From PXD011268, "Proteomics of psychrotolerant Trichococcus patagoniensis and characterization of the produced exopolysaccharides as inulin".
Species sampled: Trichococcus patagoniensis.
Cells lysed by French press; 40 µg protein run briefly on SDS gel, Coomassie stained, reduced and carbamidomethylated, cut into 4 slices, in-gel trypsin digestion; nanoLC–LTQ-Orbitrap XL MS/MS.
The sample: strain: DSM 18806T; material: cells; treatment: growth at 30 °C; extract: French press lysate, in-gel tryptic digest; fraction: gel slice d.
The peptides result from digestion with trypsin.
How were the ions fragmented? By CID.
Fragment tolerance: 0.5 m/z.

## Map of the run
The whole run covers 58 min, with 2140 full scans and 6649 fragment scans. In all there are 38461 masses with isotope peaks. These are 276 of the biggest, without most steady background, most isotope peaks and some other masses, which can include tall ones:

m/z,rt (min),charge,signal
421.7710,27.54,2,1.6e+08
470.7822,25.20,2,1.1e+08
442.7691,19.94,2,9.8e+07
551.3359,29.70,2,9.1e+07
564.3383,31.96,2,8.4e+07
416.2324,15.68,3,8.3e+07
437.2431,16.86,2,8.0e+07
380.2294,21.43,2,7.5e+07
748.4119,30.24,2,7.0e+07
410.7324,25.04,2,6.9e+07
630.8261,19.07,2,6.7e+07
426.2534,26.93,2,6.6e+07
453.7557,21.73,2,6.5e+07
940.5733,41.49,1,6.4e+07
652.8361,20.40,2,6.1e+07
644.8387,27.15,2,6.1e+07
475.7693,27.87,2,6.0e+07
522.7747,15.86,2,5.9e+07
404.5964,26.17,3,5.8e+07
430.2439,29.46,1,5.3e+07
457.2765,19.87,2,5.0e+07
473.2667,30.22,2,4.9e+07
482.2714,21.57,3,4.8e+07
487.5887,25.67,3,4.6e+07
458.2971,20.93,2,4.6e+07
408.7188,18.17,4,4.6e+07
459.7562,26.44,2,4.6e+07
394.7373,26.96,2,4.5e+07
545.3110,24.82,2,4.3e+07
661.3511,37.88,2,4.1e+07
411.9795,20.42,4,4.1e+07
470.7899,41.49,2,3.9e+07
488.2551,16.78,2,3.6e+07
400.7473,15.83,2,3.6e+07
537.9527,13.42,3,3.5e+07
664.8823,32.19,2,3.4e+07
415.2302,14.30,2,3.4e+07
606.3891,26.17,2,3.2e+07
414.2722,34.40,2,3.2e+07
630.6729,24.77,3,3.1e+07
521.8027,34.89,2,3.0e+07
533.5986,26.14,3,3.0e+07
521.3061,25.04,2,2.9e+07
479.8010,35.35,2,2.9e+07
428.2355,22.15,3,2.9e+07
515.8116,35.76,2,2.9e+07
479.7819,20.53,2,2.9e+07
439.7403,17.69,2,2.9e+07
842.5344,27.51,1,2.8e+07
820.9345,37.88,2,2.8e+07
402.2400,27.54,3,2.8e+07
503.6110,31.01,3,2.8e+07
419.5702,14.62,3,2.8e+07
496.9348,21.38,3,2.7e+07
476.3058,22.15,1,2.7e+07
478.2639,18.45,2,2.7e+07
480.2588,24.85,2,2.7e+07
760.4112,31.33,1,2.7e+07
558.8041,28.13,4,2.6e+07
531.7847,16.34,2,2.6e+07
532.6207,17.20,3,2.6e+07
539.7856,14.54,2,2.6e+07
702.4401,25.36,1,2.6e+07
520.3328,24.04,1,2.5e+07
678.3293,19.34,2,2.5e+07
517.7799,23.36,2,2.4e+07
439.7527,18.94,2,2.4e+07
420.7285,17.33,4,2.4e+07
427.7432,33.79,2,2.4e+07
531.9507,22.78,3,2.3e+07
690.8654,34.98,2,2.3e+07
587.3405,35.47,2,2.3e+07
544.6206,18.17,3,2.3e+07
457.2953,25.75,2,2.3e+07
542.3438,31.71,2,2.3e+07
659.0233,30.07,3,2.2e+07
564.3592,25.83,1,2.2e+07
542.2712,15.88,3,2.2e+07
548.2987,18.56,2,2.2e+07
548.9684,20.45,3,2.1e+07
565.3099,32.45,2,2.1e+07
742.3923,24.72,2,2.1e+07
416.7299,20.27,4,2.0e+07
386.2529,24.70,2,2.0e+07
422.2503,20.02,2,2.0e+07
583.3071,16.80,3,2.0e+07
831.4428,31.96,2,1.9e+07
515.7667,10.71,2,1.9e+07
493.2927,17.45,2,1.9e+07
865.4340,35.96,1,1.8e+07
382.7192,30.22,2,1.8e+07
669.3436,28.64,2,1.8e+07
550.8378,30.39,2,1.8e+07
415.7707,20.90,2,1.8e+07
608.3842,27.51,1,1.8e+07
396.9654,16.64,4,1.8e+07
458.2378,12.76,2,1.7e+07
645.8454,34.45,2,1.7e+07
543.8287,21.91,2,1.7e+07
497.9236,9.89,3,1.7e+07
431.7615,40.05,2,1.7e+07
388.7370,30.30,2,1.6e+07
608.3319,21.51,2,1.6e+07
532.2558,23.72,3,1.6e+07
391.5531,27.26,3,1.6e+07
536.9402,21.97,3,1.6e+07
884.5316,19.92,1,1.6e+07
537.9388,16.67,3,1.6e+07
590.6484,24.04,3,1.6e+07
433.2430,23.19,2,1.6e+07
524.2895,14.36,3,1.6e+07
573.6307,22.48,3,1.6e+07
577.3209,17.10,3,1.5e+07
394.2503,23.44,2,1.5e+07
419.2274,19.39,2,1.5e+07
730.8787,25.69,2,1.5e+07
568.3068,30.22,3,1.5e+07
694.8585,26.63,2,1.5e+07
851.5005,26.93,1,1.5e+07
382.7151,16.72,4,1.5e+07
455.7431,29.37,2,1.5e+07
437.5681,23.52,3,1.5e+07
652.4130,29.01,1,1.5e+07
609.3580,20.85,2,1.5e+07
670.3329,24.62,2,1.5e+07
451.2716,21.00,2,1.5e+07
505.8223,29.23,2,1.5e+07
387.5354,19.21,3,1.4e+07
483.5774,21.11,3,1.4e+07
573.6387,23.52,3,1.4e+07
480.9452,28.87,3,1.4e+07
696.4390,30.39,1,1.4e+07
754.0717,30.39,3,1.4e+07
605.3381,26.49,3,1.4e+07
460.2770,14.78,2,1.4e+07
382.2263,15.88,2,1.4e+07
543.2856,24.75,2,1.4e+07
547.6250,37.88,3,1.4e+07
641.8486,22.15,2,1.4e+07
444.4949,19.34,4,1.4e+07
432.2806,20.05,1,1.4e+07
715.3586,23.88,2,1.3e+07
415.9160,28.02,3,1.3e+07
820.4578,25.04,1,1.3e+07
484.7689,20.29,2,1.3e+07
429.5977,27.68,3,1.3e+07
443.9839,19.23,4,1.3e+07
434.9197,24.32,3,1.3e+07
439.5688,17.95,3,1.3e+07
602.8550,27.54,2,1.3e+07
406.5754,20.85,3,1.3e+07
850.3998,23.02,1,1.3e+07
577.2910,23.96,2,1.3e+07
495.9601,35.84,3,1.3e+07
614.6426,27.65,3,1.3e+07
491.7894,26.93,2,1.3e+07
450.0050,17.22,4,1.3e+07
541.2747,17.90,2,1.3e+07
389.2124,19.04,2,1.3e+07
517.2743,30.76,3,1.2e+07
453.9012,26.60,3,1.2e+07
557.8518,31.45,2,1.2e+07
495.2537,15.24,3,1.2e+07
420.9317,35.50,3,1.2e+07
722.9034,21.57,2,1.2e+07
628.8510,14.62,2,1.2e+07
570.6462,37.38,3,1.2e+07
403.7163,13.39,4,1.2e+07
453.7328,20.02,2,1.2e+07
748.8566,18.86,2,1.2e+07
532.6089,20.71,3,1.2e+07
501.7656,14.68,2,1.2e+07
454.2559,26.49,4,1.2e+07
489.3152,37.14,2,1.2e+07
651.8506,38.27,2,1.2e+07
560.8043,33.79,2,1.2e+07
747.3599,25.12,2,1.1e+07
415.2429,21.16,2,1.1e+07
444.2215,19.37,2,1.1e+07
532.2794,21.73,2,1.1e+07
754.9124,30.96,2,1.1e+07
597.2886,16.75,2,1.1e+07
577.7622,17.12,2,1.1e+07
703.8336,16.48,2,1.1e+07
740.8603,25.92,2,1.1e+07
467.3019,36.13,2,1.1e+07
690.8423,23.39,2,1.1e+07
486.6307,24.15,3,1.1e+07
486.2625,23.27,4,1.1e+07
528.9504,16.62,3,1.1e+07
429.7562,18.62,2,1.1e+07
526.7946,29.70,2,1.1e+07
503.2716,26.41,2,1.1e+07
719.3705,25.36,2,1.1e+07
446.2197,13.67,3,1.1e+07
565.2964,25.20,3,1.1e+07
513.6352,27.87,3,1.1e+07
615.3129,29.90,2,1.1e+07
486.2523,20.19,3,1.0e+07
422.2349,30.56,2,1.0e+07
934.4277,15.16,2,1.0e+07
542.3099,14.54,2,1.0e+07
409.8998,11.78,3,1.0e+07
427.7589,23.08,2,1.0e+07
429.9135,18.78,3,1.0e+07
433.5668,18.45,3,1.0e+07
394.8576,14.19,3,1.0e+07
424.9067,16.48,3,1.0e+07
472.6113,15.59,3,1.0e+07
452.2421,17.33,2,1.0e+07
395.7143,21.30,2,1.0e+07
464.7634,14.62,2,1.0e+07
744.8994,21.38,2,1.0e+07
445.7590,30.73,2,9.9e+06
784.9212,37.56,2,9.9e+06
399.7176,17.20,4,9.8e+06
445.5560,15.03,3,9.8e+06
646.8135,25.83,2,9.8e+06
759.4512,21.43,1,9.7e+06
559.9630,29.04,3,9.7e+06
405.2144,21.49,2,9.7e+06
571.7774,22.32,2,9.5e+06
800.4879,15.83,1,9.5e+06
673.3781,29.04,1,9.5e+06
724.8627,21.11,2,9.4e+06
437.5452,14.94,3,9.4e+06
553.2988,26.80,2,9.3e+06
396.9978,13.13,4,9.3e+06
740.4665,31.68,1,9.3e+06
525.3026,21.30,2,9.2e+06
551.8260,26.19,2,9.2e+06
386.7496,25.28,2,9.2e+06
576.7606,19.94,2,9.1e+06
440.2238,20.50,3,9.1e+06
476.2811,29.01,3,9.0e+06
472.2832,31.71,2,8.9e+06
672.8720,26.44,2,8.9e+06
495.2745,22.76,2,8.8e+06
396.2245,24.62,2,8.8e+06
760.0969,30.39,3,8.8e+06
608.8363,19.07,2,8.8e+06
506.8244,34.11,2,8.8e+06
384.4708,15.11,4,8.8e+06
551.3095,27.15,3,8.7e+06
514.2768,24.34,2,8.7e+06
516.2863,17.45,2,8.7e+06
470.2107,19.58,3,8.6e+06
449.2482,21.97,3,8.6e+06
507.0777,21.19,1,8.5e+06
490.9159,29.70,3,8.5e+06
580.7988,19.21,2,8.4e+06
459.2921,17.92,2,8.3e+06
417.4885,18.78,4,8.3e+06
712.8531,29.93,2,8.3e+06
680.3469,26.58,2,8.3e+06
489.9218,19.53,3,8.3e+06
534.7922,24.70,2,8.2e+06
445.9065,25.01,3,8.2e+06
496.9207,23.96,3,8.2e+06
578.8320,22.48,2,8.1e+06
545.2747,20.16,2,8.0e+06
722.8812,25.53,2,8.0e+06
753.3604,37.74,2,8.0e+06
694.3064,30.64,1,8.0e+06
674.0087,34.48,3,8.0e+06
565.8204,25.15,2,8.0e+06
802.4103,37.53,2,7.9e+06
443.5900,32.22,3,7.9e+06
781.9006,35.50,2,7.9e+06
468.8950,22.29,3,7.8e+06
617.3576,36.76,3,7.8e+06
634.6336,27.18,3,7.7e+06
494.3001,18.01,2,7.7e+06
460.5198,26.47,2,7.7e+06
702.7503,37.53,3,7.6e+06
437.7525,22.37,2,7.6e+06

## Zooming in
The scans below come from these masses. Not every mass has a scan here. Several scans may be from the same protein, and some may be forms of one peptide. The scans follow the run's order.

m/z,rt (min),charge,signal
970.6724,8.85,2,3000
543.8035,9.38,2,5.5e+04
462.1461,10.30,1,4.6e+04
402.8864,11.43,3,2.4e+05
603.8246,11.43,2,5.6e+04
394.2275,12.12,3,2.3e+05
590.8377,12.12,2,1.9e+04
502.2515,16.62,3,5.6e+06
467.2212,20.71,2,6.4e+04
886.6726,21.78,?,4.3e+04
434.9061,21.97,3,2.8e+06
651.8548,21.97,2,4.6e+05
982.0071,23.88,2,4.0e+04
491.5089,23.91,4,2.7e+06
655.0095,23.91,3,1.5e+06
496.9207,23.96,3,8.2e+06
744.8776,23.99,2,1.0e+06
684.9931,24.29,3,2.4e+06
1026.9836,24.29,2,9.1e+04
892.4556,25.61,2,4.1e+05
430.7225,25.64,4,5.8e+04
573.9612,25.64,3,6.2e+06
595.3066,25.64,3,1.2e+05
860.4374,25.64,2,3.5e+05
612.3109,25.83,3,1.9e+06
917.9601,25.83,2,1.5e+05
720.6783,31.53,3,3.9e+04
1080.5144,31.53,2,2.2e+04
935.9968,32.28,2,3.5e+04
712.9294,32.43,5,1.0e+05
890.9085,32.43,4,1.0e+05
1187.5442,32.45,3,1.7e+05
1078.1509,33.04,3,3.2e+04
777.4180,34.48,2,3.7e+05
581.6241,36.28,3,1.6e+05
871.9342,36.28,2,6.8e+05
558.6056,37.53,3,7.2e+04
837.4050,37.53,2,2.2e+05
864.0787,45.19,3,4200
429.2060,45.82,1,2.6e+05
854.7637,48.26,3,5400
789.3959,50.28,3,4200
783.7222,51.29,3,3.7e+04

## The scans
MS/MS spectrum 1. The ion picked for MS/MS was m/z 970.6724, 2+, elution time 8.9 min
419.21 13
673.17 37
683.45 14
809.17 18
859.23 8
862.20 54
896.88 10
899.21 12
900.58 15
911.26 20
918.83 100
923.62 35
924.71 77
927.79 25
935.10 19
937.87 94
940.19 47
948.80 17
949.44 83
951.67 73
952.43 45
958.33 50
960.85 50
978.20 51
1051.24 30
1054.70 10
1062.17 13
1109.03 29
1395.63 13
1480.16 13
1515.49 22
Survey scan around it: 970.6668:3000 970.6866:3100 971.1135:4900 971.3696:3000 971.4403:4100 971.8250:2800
Best hit: unidentified

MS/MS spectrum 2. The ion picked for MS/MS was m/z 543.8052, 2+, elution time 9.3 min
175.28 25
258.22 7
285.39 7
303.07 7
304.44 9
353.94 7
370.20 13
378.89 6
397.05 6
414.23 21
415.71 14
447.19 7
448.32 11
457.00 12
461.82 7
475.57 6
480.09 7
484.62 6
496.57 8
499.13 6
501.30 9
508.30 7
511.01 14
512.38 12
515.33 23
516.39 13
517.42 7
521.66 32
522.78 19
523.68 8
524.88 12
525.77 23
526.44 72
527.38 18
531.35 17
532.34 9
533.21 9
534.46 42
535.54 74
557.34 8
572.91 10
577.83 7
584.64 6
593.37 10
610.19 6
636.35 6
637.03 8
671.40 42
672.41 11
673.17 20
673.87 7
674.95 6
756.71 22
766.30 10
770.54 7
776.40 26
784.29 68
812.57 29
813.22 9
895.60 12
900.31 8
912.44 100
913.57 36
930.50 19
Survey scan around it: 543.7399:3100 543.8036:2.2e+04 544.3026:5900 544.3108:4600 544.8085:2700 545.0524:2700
Best hit: GVTREQIQR
Probability correct: 95%
Other candidates: none found
Source protein: Elongation factor Tu (tuf, A0A2T5IP87)
Peak labels: 175.28 -> y1, 258.22 -> b3, 303.07 -> y2, 414.23 -> b4, 515.33 -> y8^2 or a5, 534.46 -> p-H2O^2, 671.40 -> b6, 672.41 -> b6 isotope, 673.17 -> y5, 766.30 -> b7-H2O, 784.29 -> b7, 912.44 -> b8, 913.57 -> b8 isotope, 930.50 -> y7

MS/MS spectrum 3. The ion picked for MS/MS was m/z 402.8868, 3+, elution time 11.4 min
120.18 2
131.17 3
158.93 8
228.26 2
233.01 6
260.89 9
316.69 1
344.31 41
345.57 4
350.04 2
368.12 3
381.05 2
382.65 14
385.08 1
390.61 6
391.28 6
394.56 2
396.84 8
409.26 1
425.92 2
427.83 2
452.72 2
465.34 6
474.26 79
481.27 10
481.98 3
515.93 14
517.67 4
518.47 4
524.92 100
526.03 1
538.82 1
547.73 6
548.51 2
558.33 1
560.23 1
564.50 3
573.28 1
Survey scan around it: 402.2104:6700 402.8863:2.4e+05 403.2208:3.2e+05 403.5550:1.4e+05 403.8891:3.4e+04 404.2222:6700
Best hit: SASGSSTVGKLGR
Probability correct: 99%
Other candidates: none found
Source protein: Uncharacterized protein YoxC (C8U37_109118, A0A2T5IKK5)
Peak labels: 228.26 -> b3-H2O, 345.57 -> y3, 390.61 -> b5, 481.27 -> y10^2, 515.93 -> y11-H2O^2, 524.92 -> y11^2

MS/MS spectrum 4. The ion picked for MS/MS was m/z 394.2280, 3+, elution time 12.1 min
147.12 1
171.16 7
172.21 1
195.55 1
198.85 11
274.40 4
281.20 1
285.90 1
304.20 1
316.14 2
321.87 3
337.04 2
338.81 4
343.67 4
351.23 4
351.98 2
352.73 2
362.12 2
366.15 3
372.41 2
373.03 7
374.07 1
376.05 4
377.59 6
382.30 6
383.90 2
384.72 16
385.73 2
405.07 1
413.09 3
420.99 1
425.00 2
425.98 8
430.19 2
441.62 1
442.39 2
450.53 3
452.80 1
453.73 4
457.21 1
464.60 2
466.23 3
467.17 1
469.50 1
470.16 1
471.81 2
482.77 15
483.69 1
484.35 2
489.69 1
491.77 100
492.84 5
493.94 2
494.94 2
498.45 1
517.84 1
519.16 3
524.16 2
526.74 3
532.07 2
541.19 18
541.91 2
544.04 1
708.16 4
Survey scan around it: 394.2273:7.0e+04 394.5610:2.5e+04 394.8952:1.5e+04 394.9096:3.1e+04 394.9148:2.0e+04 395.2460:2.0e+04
Best hit: VVVNIHEDKK
Probability correct: 99%
Other candidates: none found
Source protein: Acetoin utilization protein AcuB (C8U37_106104, A0A2T5IMC1)
Peak labels: 171.16 -> a2, 198.85 -> b2, 442.39 -> y7^2, 453.73 -> b8^2, 482.77 -> y8-H2O^2, 491.77 -> y8^2, 519.16 -> y4, 541.19 -> y9^2

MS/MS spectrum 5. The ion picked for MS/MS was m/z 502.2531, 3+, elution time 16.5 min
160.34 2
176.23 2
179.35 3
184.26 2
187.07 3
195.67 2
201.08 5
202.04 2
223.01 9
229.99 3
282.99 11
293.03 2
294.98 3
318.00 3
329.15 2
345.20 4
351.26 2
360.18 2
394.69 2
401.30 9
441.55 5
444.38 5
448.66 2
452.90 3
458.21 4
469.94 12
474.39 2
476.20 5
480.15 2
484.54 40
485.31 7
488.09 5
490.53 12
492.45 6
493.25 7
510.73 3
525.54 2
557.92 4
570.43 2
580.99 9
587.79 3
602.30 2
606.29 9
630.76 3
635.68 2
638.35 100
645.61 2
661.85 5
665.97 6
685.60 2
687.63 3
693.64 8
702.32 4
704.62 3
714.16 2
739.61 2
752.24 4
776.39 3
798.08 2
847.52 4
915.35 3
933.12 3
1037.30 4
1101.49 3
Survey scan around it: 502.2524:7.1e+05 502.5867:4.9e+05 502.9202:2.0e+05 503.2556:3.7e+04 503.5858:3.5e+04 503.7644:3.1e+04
Best hit: TQDM(ox)LSQIKPGDR
Probability correct: 99%
Other candidates: none found
Source protein: Protein translocase subunit yajC (C8U37_1339, A0A2T5I810)
Peak labels: 223.01 -> y4^2, 345.20 -> b3, 444.38 -> y4, 492.45 -> b4, 580.99 -> y10^2, 638.35 -> y11^2, 665.97 -> b12^2, 685.60 -> y6

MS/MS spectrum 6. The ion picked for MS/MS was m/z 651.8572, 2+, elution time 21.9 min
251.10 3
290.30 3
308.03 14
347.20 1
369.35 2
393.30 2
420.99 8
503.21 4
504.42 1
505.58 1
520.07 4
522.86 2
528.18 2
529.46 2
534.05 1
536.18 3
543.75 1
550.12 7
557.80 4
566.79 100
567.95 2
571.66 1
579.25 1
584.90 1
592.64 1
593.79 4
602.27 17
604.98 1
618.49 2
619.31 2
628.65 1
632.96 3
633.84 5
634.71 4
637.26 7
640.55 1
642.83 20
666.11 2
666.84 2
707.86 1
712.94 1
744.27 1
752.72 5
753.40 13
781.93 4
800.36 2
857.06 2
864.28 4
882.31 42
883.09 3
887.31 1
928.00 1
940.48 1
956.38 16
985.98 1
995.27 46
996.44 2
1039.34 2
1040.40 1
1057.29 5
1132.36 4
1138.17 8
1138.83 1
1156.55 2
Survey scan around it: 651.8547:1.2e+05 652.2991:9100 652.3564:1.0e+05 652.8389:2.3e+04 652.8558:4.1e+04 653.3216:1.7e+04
Best hit: VAHLESYGVTVK
Probability correct: 99%
Other candidates: none found
Source protein: 3-oxoacyl-[acyl-carrier-protein] reductase (C8U37_10975, A0A2T5IKF3)
Peak labels: 308.03 -> b3, 420.99 -> b4, 503.21 -> y5, 550.12 -> b5, 566.79 -> y10^2, 602.27 -> y11^2, 637.26 -> b6, 642.83 -> p-H2O^2, 666.11 -> y6, 753.40 -> y7, 864.28 -> y8-H2O, 882.31 -> y8, 956.38 -> b9, 995.27 -> y9, 996.44 -> y9 isotope, 1039.34 -> b10-H2O, 1040.40 -> b10-H2O isotope, 1057.29 -> b10, 1132.36 -> y10

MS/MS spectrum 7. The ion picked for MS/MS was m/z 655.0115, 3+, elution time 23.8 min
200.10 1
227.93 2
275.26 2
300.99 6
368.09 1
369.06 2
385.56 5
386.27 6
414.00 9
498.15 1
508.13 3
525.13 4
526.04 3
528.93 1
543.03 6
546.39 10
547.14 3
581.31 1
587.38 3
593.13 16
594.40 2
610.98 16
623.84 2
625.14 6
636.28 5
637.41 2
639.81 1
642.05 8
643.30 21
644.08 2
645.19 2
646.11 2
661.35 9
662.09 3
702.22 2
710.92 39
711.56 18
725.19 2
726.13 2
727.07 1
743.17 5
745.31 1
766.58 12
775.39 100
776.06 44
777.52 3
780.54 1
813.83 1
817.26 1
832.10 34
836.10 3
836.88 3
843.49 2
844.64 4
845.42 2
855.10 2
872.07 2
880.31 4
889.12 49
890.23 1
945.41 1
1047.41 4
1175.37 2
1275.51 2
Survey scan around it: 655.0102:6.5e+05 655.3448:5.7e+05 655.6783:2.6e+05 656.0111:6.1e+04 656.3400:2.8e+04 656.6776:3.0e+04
Best hit: GENIEVTEPIRSYAEKK
Probability correct: 99%
Other candidates: none found
Source protein: Ribosome hibernation promoting factor (hpf, A0A2T5IMJ6)
Peak labels: 300.99 -> b3, 414.00 -> b4, 525.13 -> b5-H2O, 543.03 -> b5, 546.39 -> y9^2, 593.13 -> y15^3, 610.98 -> y10^2 or b11-H2O^2, 625.14 -> b6-NH3, 642.05 -> b6, 661.35 -> y11^2, 710.92 -> y12^2, 743.17 -> b7, 766.58 -> y13-H2O^2 or y13-NH3^2, 775.39 -> y13^2, 832.10 -> y14^2, 844.64 -> b15^2, 889.12 -> y15^2

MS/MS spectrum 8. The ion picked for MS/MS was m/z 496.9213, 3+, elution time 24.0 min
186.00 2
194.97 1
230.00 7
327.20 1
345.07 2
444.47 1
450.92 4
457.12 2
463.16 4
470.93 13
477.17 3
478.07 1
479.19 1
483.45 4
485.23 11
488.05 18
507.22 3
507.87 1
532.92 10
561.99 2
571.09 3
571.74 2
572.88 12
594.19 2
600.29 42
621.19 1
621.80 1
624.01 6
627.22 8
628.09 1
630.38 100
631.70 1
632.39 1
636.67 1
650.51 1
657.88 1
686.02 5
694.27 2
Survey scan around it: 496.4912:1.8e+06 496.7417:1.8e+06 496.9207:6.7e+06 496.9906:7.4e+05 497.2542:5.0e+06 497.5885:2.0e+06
Relative to scan 5, this peptide measures about 16.00 Da lighter. The peaks in common include scan 5's b3. Moved by the same mass, divided by the ion's charge: scan 5's y10^2 to 572.88, y11^2 to 630.38.
Best hit: TQDMLSQIKPGDR
Probability correct: 99%
Other candidates: none found
Source protein: Protein translocase subunit yajC (C8U37_1339, A0A2T5I810)
Peak labels: 230.00 -> b2, 345.07 -> b3, 507.22 -> y9^2, 571.74 -> b10^2, 572.88 -> y10^2, 600.29 -> b11^2, 630.38 -> y11^2

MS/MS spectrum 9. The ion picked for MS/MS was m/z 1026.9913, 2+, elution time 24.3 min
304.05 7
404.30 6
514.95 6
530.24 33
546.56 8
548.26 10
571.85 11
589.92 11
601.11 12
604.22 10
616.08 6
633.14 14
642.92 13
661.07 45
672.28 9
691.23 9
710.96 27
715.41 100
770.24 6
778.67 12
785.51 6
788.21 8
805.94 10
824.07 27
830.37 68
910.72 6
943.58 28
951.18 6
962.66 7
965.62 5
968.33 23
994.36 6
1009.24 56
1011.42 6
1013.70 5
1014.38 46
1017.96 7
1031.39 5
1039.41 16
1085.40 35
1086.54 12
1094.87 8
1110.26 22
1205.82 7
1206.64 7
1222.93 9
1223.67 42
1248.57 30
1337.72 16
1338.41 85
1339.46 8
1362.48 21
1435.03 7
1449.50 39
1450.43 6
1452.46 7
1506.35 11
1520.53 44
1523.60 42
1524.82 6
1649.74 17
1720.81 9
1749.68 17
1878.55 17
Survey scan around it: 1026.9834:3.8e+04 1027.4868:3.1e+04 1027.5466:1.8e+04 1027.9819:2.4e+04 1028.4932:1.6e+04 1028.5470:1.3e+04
Best hit: KGFAEASNYAAIDNAPEER
Probability correct: 99%
Other candidates: none found
Source protein: Elongation factor Tu (tuf, A0A2T5IP87)
Peak labels: 304.05 -> y2, 404.30 -> b4, 530.24 -> y4, 601.11 -> y5, 604.22 -> b6, 691.23 -> b7, 715.41 -> y6, 788.21 -> b8-NH3, 830.37 -> y7, 943.58 -> y8, 951.18 -> b9-NH3, 968.33 -> b9, 1011.42 -> a10, 1014.38 -> y9, 1017.96 -> p-H2O^2, 1039.41 -> b10, 1085.40 -> y10, 1086.54 -> y10 isotope, 1110.26 -> b11, 1206.64 -> b12-NH3, 1223.67 -> b12, 1248.57 -> y11, 1338.41 -> b13, 1339.46 -> b13 isotope, 1362.48 -> y12, 1449.50 -> y13, 1450.43 -> y13 isotope, 1452.46 -> b14, 1520.53 -> y14, 1523.60 -> b15, 1649.74 -> y15, 1720.81 -> y16, 1749.68 -> b17, 1878.55 -> b18

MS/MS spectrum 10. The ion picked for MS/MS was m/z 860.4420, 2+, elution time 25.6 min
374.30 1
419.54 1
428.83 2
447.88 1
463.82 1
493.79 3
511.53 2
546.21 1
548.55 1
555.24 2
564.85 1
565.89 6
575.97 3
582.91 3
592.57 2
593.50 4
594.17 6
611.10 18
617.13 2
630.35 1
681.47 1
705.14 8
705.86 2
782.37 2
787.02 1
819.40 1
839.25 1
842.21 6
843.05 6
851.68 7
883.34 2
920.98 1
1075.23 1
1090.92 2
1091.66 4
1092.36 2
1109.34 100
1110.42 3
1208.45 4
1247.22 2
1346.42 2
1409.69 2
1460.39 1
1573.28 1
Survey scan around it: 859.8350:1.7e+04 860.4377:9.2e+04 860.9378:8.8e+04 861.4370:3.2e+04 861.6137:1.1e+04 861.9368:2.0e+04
Best hit: YFSNVPETTAHVNLK
Probability correct: 99%
Other candidates: none found
Source protein: Ribosome hibernation promoting factor (hpf, A0A2T5IMJ6)
Peak labels: 555.24 -> y10^2, 594.17 -> b5-NH3, 611.10 -> b5, 705.14 -> y13^2, 782.37 -> y7, 883.34 -> y8, 1109.34 -> y10, 1208.45 -> y11, 1247.22 -> b11, 1346.42 -> b12

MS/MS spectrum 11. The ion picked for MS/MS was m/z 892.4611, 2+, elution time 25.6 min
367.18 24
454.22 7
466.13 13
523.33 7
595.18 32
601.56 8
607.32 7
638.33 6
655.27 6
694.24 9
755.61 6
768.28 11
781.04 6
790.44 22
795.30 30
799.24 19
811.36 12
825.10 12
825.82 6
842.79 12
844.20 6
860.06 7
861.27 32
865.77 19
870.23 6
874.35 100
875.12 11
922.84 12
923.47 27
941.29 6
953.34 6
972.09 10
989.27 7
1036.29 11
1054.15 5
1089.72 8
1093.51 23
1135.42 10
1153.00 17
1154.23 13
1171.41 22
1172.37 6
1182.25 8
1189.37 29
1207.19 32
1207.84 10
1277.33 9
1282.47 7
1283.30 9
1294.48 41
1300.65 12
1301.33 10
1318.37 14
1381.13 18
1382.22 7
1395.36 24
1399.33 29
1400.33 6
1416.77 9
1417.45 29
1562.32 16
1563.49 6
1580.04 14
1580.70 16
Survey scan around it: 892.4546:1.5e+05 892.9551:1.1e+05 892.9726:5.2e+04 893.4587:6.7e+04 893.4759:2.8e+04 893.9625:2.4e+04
Best hit: VSTTTSNGLQTVEVYGK
Probability correct: 99%
Other candidates: none found
Source protein: Putative enzyme in amino acid metabolism (C8U37_101173, A0A2T5IR93)
Peak labels: 367.18 -> y3, 466.13 -> y4, 595.18 -> y5, 694.24 -> y6, 790.44 -> y15-H2O^2, 795.30 -> y7, 799.24 -> y15^2, 842.79 -> y16^2, 844.20 -> b9-NH3, 861.27 -> b9, 923.47 -> y8, 989.27 -> b10, 1036.29 -> y9, 1093.51 -> y10, 1171.41 -> b12-H2O, 1189.37 -> b12, 1207.19 -> y11, 1294.48 -> y12, 1300.65 -> b13-H2O, 1301.33 -> b13-NH3, 1318.37 -> b13, 1395.36 -> y13, 1417.45 -> b14, 1580.70 -> b15

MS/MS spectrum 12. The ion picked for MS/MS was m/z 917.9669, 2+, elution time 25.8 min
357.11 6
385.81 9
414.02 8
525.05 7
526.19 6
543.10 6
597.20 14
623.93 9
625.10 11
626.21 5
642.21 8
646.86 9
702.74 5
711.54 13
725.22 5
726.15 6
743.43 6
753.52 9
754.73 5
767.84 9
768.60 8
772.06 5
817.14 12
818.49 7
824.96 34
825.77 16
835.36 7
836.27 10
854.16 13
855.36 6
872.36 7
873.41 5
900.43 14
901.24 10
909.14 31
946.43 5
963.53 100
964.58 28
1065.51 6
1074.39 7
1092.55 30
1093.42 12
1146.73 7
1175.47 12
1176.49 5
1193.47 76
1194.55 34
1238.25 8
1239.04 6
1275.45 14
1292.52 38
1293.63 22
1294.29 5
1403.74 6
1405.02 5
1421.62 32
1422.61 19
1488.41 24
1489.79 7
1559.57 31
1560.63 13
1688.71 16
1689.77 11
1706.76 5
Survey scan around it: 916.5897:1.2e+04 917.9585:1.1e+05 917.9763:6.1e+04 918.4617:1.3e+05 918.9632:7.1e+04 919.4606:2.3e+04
Relative to scan 7, the neutral mass is about 128.09 Da lighter. Shared peaks include that scan's b4, b5, b6 and b7. Shifted by that mass, divided by the ion's charge: that scan's y12^2 to 646.86 (y11^2 here), y13^2 to 711.54 (y12^2 here), y14^2 to 767.84 (y13^2 here), y15^2 to 824.96 (y14^2 here).
Best hit: GENIEVTEPIRSYAEK
Probability correct: 99%
Other candidates: none found
Source protein: Ribosome hibernation promoting factor (hpf, A0A2T5IMJ6)
Peak labels: 414.02 -> b4, 525.05 -> b5-H2O, 543.10 -> b5, 597.20 -> y5, 625.10 -> b6-NH3, 626.21 -> b6-NH3 isotope, 642.21 -> b6, 646.86 -> y11^2, 711.54 -> y12^2, 725.22 -> b7-H2O, 726.15 -> b7-NH3, 743.43 -> b7, 753.52 -> y6, 767.84 -> y13^2, 824.96 -> y14^2, 854.16 -> b8-H2O, 872.36 -> b8, 873.41 -> b8 isotope, 909.14 -> p-H2O^2, 946.43 -> y8-NH3, 963.53 -> y8, 964.58 -> y8 isotope, 1065.51 -> b10-NH3, 1074.39 -> y9-H2O, 1092.55 -> y9, 1093.42 -> y9 isotope, 1175.47 -> y10-H2O, 1193.47 -> y10, 1194.55 -> y10 isotope, 1275.45 -> y11-NH3, 1292.52 -> y11, 1293.63 -> y11 isotope, 1403.74 -> y12-H2O, 1421.62 -> y12, 1422.61 -> y12 isotope, 1488.41 -> b13, 1559.57 -> b14, 1560.63 -> b14 isotope, 1688.71 -> b15, 1689.77 -> b15 isotope

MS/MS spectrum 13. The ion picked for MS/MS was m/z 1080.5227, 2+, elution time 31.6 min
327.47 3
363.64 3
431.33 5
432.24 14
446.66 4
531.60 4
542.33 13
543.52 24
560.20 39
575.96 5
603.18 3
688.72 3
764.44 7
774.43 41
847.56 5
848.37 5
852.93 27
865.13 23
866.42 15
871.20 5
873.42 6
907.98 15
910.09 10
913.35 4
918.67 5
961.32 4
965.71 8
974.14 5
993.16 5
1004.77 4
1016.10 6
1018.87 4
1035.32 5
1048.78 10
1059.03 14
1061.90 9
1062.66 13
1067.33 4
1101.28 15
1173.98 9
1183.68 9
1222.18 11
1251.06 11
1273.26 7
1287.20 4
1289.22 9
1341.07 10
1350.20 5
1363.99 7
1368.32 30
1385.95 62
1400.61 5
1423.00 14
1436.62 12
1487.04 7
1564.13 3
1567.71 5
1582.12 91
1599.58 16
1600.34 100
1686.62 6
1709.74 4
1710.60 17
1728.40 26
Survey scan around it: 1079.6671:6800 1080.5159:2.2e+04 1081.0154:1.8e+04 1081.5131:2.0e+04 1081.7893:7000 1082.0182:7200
Best hit: MDVQSYM(ox)STDLVTIQPSTK
Probability correct: 99%
Other candidates: none found
Source protein: Acetoin utilization protein AcuB (C8U37_106104, A0A2T5IMC1)
Peak labels: 432.24 -> y4, 560.20 -> y5, 774.43 -> y7, 852.93 -> b7-H2O, 871.20 -> b7, 873.42 -> y8, 907.98 -> y16^2, 1059.03 -> b9, 1101.28 -> y10, 1287.20 -> b11, 1289.22 -> y12, 1368.32 -> b12-H2O, 1436.62 -> y13, 1599.58 -> y14, 1600.34 -> b14, 1686.62 -> y15, 1710.60 -> b15-H2O, 1728.40 -> b15

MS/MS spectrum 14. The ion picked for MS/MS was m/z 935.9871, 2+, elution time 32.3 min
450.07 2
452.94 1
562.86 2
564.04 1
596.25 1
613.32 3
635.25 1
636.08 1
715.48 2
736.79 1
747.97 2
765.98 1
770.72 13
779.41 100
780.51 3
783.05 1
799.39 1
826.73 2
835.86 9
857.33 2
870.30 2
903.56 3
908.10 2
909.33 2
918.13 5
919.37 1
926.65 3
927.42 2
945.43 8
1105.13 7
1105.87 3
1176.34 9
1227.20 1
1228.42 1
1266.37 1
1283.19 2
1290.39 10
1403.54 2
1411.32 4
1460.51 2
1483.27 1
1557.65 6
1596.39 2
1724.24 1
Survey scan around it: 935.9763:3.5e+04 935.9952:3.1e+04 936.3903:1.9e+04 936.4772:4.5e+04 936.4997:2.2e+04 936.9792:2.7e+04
Best hit: LSIPGLNAC(cam)PNC(cam)GELKK
Probability correct: 99%
Other candidates: none found
Source protein: Large ribosomal subunit protein bL32 (rpmF, A0A2T5IR30)
Peak labels: 770.72 -> y14-H2O^2 or y14-NH3^2, 779.41 -> y14^2, 826.73 -> y15-H2O^2, 835.86 -> y15^2, 945.43 -> y8, 1176.34 -> y10, 1290.39 -> y11, 1557.65 -> y14, 1596.39 -> b15

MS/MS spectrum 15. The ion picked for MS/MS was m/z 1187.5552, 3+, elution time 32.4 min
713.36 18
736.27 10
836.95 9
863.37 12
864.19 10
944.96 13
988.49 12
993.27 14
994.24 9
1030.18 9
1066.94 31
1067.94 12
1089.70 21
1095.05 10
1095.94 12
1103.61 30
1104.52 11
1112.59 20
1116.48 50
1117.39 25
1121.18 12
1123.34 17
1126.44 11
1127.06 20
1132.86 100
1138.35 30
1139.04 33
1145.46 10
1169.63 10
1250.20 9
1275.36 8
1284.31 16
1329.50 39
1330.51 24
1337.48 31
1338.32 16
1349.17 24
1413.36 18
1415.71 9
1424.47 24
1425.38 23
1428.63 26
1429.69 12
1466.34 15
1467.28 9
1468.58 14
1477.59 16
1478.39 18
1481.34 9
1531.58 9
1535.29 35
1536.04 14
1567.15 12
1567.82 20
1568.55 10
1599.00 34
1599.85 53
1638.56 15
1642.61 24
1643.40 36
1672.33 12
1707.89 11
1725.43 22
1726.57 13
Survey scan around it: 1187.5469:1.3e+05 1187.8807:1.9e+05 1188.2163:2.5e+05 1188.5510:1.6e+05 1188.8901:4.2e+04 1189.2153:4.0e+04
Best hit: ISKVATITTDDAIVEDYSATESEQEQEDKSEE
Probability correct: 90%
Other candidates: none found
Source protein: Protein translocase subunit yajC (C8U37_1339, A0A2T5I810)
Peak labels: 713.36 -> b7, 736.27 -> y6, 836.95 -> b16^2, 863.37 -> y15^2, 944.96 -> y16^2, 988.49 -> b19-H2O^2, 993.27 -> y8, 994.24 -> y8 isotope, 1066.94 -> y18^2, 1112.59 -> b21^2, 1116.48 -> y19^2, 1121.18 -> y9, 1145.46 -> b11, 1250.20 -> y10, 1329.50 -> b13, 1330.51 -> b13 isotope, 1337.48 -> y11, 1338.32 -> y11 isotope, 1349.17 -> b25^2, 1413.36 -> b26^2, 1424.47 -> y25^2, 1428.63 -> b14, 1429.69 -> b14 isotope, 1466.34 -> y12, 1467.28 -> y12 isotope, 1468.58 -> b27-H2O^2, 1477.59 -> b27^2, 1481.34 -> y26^2, 1531.58 -> y27^2, 1535.29 -> b28^2, 1567.15 -> y28^2, 1599.00 -> b29^2, 1638.56 -> y14, 1642.61 -> b30^2, 1725.43 -> y15, 1726.57 -> y15 isotope

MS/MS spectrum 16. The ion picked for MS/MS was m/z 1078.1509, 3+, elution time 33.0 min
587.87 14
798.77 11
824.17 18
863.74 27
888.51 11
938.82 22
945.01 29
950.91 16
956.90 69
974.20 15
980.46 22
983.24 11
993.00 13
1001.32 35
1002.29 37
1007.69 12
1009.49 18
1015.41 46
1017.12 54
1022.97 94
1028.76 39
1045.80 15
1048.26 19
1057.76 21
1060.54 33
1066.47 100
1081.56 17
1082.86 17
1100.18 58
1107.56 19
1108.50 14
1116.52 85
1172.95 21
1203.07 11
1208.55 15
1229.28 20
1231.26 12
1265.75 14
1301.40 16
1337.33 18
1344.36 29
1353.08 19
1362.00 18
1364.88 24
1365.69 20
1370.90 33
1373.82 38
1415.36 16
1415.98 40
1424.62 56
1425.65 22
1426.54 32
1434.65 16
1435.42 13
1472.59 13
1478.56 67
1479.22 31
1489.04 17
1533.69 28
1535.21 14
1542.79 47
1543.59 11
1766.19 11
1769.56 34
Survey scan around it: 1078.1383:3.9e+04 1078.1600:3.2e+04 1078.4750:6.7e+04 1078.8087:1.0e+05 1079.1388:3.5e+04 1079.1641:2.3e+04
Relative to scan 15, the neutral mass is about 328.21 Da lighter. The peaks in common include that scan's y8, y11, y16^2, y18^2, y19^2 and y25^2. Shifted by that mass, divided by the ion's charge: that scan's b13 to 1001.32 (b10 here), b14 to 1100.18 (b11 here), b28^2 to 1370.90 (b25^2 here), b30^2 to 1478.56 (b27^2 here).
Best hit: VATITTDDAIVEDYSATESEQEQEDKSEE
Probability correct: 90%
Other candidates: none found
Source protein: Protein translocase subunit yajC (C8U37_1339, A0A2T5I810)
Peak labels: 824.17 -> b16-H2O^2, 945.01 -> y16^2, 993.00 -> y8, 1001.32 -> b10, 1002.29 -> y17^2, 1057.76 -> y18-H2O^2, 1066.47 -> y18^2, 1100.18 -> b11, 1116.52 -> y19^2, 1172.95 -> y20^2, 1208.55 -> y21^2, 1229.28 -> b12, 1265.75 -> y22^2, 1337.33 -> y11, 1344.36 -> b13, 1362.00 -> b25-H2O^2, 1364.88 -> y24-H2O^2, 1370.90 -> b25^2, 1373.82 -> y24^2, 1424.62 -> y25^2, 1478.56 -> b27^2, 1542.79 -> b28^2

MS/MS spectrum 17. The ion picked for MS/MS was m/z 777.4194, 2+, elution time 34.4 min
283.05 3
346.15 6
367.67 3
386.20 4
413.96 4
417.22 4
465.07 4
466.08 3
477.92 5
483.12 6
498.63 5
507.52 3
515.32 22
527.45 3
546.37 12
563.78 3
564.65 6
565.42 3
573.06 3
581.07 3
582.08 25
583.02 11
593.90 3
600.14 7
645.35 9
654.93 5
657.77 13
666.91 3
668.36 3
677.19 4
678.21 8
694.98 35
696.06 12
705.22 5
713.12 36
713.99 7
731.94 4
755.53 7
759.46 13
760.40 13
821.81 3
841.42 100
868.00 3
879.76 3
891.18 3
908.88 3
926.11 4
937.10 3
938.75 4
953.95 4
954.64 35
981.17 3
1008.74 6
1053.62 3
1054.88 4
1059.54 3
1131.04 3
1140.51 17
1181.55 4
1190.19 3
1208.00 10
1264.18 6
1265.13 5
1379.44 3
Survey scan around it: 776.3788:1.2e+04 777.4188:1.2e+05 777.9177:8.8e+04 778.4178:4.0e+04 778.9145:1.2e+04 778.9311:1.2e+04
Best hit: ENGISVLPVVEAGNR
Probability correct: 99%
Other candidates: none found
Source protein: Acetoin utilization protein AcuB (C8U37_106104, A0A2T5IMC1)
Peak labels: 283.05 -> b3-H2O, 346.15 -> y3, 386.20 -> a4, 417.22 -> y4, 477.92 -> y9^2, 483.12 -> b5-H2O, 527.45 -> y10^2, 546.37 -> y5, 582.08 -> b6-H2O, 583.02 -> b6-H2O isotope, 600.14 -> b6, 645.35 -> y6, 713.12 -> y14^2 or b7, 841.42 -> y8, 954.64 -> y9, 1053.62 -> y10, 1140.51 -> y11

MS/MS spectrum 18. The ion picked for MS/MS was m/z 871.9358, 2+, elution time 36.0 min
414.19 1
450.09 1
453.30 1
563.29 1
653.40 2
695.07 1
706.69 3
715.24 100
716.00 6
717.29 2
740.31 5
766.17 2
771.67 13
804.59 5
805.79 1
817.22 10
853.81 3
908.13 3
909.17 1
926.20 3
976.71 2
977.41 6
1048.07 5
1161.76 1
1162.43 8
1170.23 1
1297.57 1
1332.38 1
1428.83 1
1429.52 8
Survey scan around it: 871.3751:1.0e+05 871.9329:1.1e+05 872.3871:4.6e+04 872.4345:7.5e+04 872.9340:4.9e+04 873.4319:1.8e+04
Compared with scan 14, the neutral mass is about 128.10 Da lighter. Moved by the same mass, divided by the ion's charge: scan 14's y8 to 817.22 (y7 here), y10 to 1048.07 (y9 here), y11 to 1162.43 (y10 here), y14 to 1429.52 (y13 here), y14^2 to 715.24 (y13^2 here).
Best hit: LSIPGLNAC(cam)PNC(cam)GELK
Probability correct: 99%
Other candidates: none found
Source protein: Large ribosomal subunit protein bL32 (rpmF, A0A2T5IR30)
Peak labels: 450.09 -> b5-H2O, 715.24 -> y13^2, 766.17 -> b8, 771.67 -> y14^2, 817.22 -> y7, 908.13 -> b9-H2O, 926.20 -> b9, 977.41 -> y8, 1048.07 -> y9, 1162.43 -> y10, 1429.52 -> y13

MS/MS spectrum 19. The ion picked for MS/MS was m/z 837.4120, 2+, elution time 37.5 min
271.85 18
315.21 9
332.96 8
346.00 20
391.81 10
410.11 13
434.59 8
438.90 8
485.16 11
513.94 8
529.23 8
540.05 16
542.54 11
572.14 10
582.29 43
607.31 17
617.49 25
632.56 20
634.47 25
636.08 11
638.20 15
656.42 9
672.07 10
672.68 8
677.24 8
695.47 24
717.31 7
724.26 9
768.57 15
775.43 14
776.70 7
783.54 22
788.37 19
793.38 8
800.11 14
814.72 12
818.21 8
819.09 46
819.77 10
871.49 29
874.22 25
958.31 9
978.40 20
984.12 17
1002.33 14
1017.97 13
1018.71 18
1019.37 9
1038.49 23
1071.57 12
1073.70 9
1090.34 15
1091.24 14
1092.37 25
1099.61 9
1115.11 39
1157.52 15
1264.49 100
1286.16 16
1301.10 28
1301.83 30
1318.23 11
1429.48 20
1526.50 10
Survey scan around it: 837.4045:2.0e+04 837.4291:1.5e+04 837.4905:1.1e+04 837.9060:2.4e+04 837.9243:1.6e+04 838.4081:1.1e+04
Best hit: DQEWLQVEEEQLK
Probability correct: 98%
Other candidates: none found
Source protein: Type IV pilus assembly protein PilN (C8U37_102110, A0A2T5IQA3)
Peak labels: 672.07 -> b5, 800.11 -> b6, 874.22 -> y7, 1002.33 -> y8, 1115.11 -> y9, 1286.16 -> b10, 1301.83 -> y10

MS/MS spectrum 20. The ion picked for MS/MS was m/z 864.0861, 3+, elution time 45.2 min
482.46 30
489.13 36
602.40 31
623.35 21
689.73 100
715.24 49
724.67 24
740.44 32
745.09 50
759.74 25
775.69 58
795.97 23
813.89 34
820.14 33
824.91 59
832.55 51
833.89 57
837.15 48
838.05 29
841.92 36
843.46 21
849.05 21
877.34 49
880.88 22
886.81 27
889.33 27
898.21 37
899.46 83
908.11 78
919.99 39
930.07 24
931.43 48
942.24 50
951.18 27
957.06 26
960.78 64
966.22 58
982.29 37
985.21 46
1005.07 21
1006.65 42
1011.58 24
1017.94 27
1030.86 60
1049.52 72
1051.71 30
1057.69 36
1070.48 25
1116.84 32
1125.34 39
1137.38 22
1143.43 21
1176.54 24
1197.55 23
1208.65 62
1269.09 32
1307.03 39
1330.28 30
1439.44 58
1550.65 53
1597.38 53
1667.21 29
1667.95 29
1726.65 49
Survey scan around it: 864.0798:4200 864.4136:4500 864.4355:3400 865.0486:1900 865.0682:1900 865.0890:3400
Best hit: M(ox)TNITIFEPETSSSLFSSQDALR
Probability correct: 90%
Other candidates: none found
Source protein: Arsenical resistance operon trans-acting repressor ArsD (C8U37_103139, A0A2T5IPJ7)
Peak labels: 837.15 -> b7, 838.05 -> b7 isotope, 877.34 -> y16^2, 908.11 -> b16^2, 951.18 -> b17^2 or y17^2, 966.22 -> b8, 1057.69 -> y19^2, 1116.84 -> b20^2, 1143.43 -> b21-H2O^2 or b21-NH3^2, 1208.65 -> b22^2

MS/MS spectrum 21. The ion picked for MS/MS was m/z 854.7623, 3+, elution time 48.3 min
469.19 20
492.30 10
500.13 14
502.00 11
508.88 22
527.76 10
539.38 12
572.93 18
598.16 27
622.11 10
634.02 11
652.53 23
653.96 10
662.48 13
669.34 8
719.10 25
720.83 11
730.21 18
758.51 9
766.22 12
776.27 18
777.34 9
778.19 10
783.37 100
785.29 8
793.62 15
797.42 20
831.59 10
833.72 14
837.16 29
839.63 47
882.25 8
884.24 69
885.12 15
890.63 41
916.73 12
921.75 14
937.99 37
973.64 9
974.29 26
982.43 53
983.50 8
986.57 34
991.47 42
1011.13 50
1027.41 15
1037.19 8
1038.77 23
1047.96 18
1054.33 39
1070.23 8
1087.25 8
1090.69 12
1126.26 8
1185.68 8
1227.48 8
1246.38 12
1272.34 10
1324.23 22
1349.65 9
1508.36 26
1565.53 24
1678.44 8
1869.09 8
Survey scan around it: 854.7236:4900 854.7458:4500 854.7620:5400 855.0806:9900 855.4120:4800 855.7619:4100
Best hit: AGLFLAM(ox)QYPSEIAGITNAEFM(ox)R
Probability correct: 90%
Other candidates: none found
Source protein: Iron-regulated ABC transporter ATPase subunit SufC (C8U37_1126, A0A2T5IIU6)
Peak labels: 469.19 -> y3, 502.00 -> b5, 527.76 -> y9^2, 598.16 -> y4 or b11^2, 662.48 -> b12^2, 669.34 -> y5, 766.22 -> y6-NH3, 776.27 -> y14^2, 783.37 -> b15^2 or y6, 839.63 -> b16^2, 884.24 -> y7, 885.12 -> y7 isotope, 890.63 -> b17^2, 921.75 -> y16^2, 1011.13 -> b9, 1047.96 -> b20^2, 1054.33 -> y9, 1087.25 -> y19^2, 1185.68 -> b22-H2O^2, 1246.38 -> y22^2, 1565.53 -> b15

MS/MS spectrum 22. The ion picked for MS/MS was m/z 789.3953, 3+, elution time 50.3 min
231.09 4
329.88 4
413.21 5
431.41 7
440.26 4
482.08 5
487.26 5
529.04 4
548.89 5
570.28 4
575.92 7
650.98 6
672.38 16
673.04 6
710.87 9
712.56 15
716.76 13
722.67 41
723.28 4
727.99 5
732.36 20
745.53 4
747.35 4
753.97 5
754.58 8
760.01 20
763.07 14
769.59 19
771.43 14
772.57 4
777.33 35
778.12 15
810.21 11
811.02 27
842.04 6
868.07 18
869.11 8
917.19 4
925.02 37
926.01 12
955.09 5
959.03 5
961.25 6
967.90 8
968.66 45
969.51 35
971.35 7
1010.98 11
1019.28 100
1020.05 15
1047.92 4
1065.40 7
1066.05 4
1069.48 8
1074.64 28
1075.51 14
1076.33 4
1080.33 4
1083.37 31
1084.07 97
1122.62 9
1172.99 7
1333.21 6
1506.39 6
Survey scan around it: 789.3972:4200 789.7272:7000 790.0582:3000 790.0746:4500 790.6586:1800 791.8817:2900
Best hit: AEETSNDLYGSIDLVVDKLER
Probability correct: 99%
Other candidates: none found
Source protein: Ribosome hibernation promoting factor (hpf, A0A2T5IMJ6)
Peak labels: 413.21 -> b4-H2O, 672.38 -> y12^2, 722.67 -> y19^3, 747.35 -> b7, 753.97 -> y13^2, 810.21 -> y14^2, 868.07 -> y15^2, 925.02 -> y16^2, 968.66 -> y17^2, 1019.28 -> y18^2, 1074.64 -> y19-H2O^2, 1080.33 -> b10, 1083.37 -> y19^2

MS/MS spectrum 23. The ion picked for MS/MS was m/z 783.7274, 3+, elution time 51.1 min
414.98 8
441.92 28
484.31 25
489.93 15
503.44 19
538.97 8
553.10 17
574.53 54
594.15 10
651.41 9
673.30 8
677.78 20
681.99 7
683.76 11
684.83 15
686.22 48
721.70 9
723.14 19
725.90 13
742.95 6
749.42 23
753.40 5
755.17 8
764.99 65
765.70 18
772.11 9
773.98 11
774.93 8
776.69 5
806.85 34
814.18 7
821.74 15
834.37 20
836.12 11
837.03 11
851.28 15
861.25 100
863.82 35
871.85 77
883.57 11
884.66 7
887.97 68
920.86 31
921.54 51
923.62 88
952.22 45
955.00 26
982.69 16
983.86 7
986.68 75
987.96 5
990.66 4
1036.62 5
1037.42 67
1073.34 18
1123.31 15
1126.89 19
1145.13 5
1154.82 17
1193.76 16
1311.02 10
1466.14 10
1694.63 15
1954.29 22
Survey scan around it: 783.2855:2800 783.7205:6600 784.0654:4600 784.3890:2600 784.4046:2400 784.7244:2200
Best hit: DLLTDYDFPGDDVPVIAGSALR
Probability correct: 90%
Other candidates: none found
Source protein: Elongation factor Tu (tuf, A0A2T5IP87)
Peak labels: 503.44 -> y5, 574.53 -> y6, 683.76 -> y14^2, 836.12 -> b7, 883.57 -> y9, 884.66 -> y9 isotope, 923.62 -> b17^2, 952.22 -> b18^2, 982.69 -> y10, 983.86 -> y10 isotope

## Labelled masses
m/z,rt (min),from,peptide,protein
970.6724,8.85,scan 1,unassigned,-
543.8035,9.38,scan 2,GVTREQIQR,tuf
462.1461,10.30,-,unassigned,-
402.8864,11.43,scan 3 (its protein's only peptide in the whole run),SASGSSTVGKLGR,Uncharacterized protein YoxC (A0A2T5IKK5) (rests on one peptide)
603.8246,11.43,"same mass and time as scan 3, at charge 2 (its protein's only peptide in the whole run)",SASGSSTVGKLGR,Uncharacterized protein YoxC (A0A2T5IKK5) (rests on one peptide)
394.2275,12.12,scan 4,VVVNIHEDKK,Acetoin utilization protein AcuB (A0A2T5IMC1)
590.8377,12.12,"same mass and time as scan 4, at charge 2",VVVNIHEDKK,Acetoin utilization protein AcuB (A0A2T5IMC1)
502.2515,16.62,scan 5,TQDM(ox)LSQIKPGDR,Protein translocase subunit yajC (A0A2T5I810)
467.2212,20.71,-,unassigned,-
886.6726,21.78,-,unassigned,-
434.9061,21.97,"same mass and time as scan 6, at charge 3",VAHLESYGVTVK,3-oxoacyl-[acyl-carrier-protein] reductase (A0A2T5IKF3)
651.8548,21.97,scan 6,VAHLESYGVTVK,3-oxoacyl-[acyl-carrier-protein] reductase (A0A2T5IKF3)
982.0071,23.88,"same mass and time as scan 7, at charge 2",GENIEVTEPIRSYAEKK,hpf
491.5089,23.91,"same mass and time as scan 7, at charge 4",GENIEVTEPIRSYAEKK,hpf
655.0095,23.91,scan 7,GENIEVTEPIRSYAEKK,hpf
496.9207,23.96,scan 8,TQDMLSQIKPGDR,Protein translocase subunit yajC (A0A2T5I810)
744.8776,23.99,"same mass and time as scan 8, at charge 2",TQDMLSQIKPGDR,Protein translocase subunit yajC (A0A2T5I810)
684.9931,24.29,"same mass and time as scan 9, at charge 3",KGFAEASNYAAIDNAPEER,tuf
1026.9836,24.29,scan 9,KGFAEASNYAAIDNAPEER,tuf
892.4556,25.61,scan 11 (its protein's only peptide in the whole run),VSTTTSNGLQTVEVYGK,Putative enzyme in amino acid metabolism (A0A2T5IR93) (rests on one peptide)
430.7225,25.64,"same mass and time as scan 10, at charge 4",YFSNVPETTAHVNLK,hpf
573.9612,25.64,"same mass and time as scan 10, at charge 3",YFSNVPETTAHVNLK,hpf
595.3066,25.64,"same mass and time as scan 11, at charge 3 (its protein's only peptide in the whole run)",VSTTTSNGLQTVEVYGK,Putative enzyme in amino acid metabolism (A0A2T5IR93) (rests on one peptide)
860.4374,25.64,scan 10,YFSNVPETTAHVNLK,hpf
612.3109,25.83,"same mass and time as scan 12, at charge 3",GENIEVTEPIRSYAEK,hpf
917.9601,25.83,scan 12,GENIEVTEPIRSYAEK,hpf
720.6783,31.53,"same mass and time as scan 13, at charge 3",MDVQSYM(ox)STDLVTIQPSTK,Acetoin utilization protein AcuB (A0A2T5IMC1)
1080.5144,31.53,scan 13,MDVQSYM(ox)STDLVTIQPSTK,Acetoin utilization protein AcuB (A0A2T5IMC1)
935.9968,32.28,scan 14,LSIPGLNAC(cam)PNC(cam)GELKK,rpmF
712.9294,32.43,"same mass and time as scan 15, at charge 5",ISKVATITTDDAIVEDYSATESEQEQEDKSEE,Protein translocase subunit yajC (A0A2T5I810)
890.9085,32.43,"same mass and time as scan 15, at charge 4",ISKVATITTDDAIVEDYSATESEQEQEDKSEE,Protein translocase subunit yajC (A0A2T5I810)
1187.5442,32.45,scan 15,ISKVATITTDDAIVEDYSATESEQEQEDKSEE,Protein translocase subunit yajC (A0A2T5I810)
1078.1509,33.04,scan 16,VATITTDDAIVEDYSATESEQEQEDKSEE,Protein translocase subunit yajC (A0A2T5I810)
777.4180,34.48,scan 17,ENGISVLPVVEAGNR,Acetoin utilization protein AcuB (A0A2T5IMC1)
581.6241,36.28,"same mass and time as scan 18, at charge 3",LSIPGLNAC(cam)PNC(cam)GELK,rpmF
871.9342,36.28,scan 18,LSIPGLNAC(cam)PNC(cam)GELK,rpmF
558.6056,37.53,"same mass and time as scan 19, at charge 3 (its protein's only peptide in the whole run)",DQEWLQVEEEQLK,Type IV pilus assembly protein PilN (A0A2T5IQA3) (rests on one peptide)
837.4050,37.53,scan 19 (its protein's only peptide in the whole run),DQEWLQVEEEQLK,Type IV pilus assembly protein PilN (A0A2T5IQA3) (rests on one peptide)
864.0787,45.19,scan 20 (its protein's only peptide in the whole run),M(ox)TNITIFEPETSSSLFSSQDALR,Arsenical resistance operon trans-acting repressor ArsD (A0A2T5IPJ7) (rests on one peptide)
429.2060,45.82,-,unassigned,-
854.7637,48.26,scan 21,AGLFLAM(ox)QYPSEIAGITNAEFM(ox)R,Iron-regulated ABC transporter ATPase subunit SufC (A0A2T5IIU6)
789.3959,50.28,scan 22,AEETSNDLYGSIDLVVDKLER,hpf
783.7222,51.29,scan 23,DLLTDYDFPGDDVPVIAGSALR,tuf

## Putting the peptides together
- Scans 2, 9 and 23: 3 peptides of Elongation factor Tu (tuf, A0A2T5IP87). These scans cover residues 39-57, 156-177 and 282-290 of its 395 residues.
- Scans 4, 13 and 17: 3 peptides of Acetoin utilization protein AcuB (C8U37_106104, A0A2T5IMC1). These scans cover residues 1-19, 103-117 and 144-153 of its 217 residues.
- Scans 5, 8, 15 and 16: 3 peptides of Protein translocase subunit yajC (C8U37_1339, A0A2T5I810). These scans cover residues 32-44 and 84-115 of its 115 residues.
- Scans 7, 10, 12 and 22: 4 peptides of Ribosome hibernation promoting factor (hpf, A0A2T5IMJ6). These scans cover residues 8-24, 31-45 and 70-90 of its 185 residues.
- Scans 14 and 18: 2 peptides of Large ribosomal subunit protein bL32 (rpmF, A0A2T5IR30). These scans cover residues 22-38 of its 59 residues.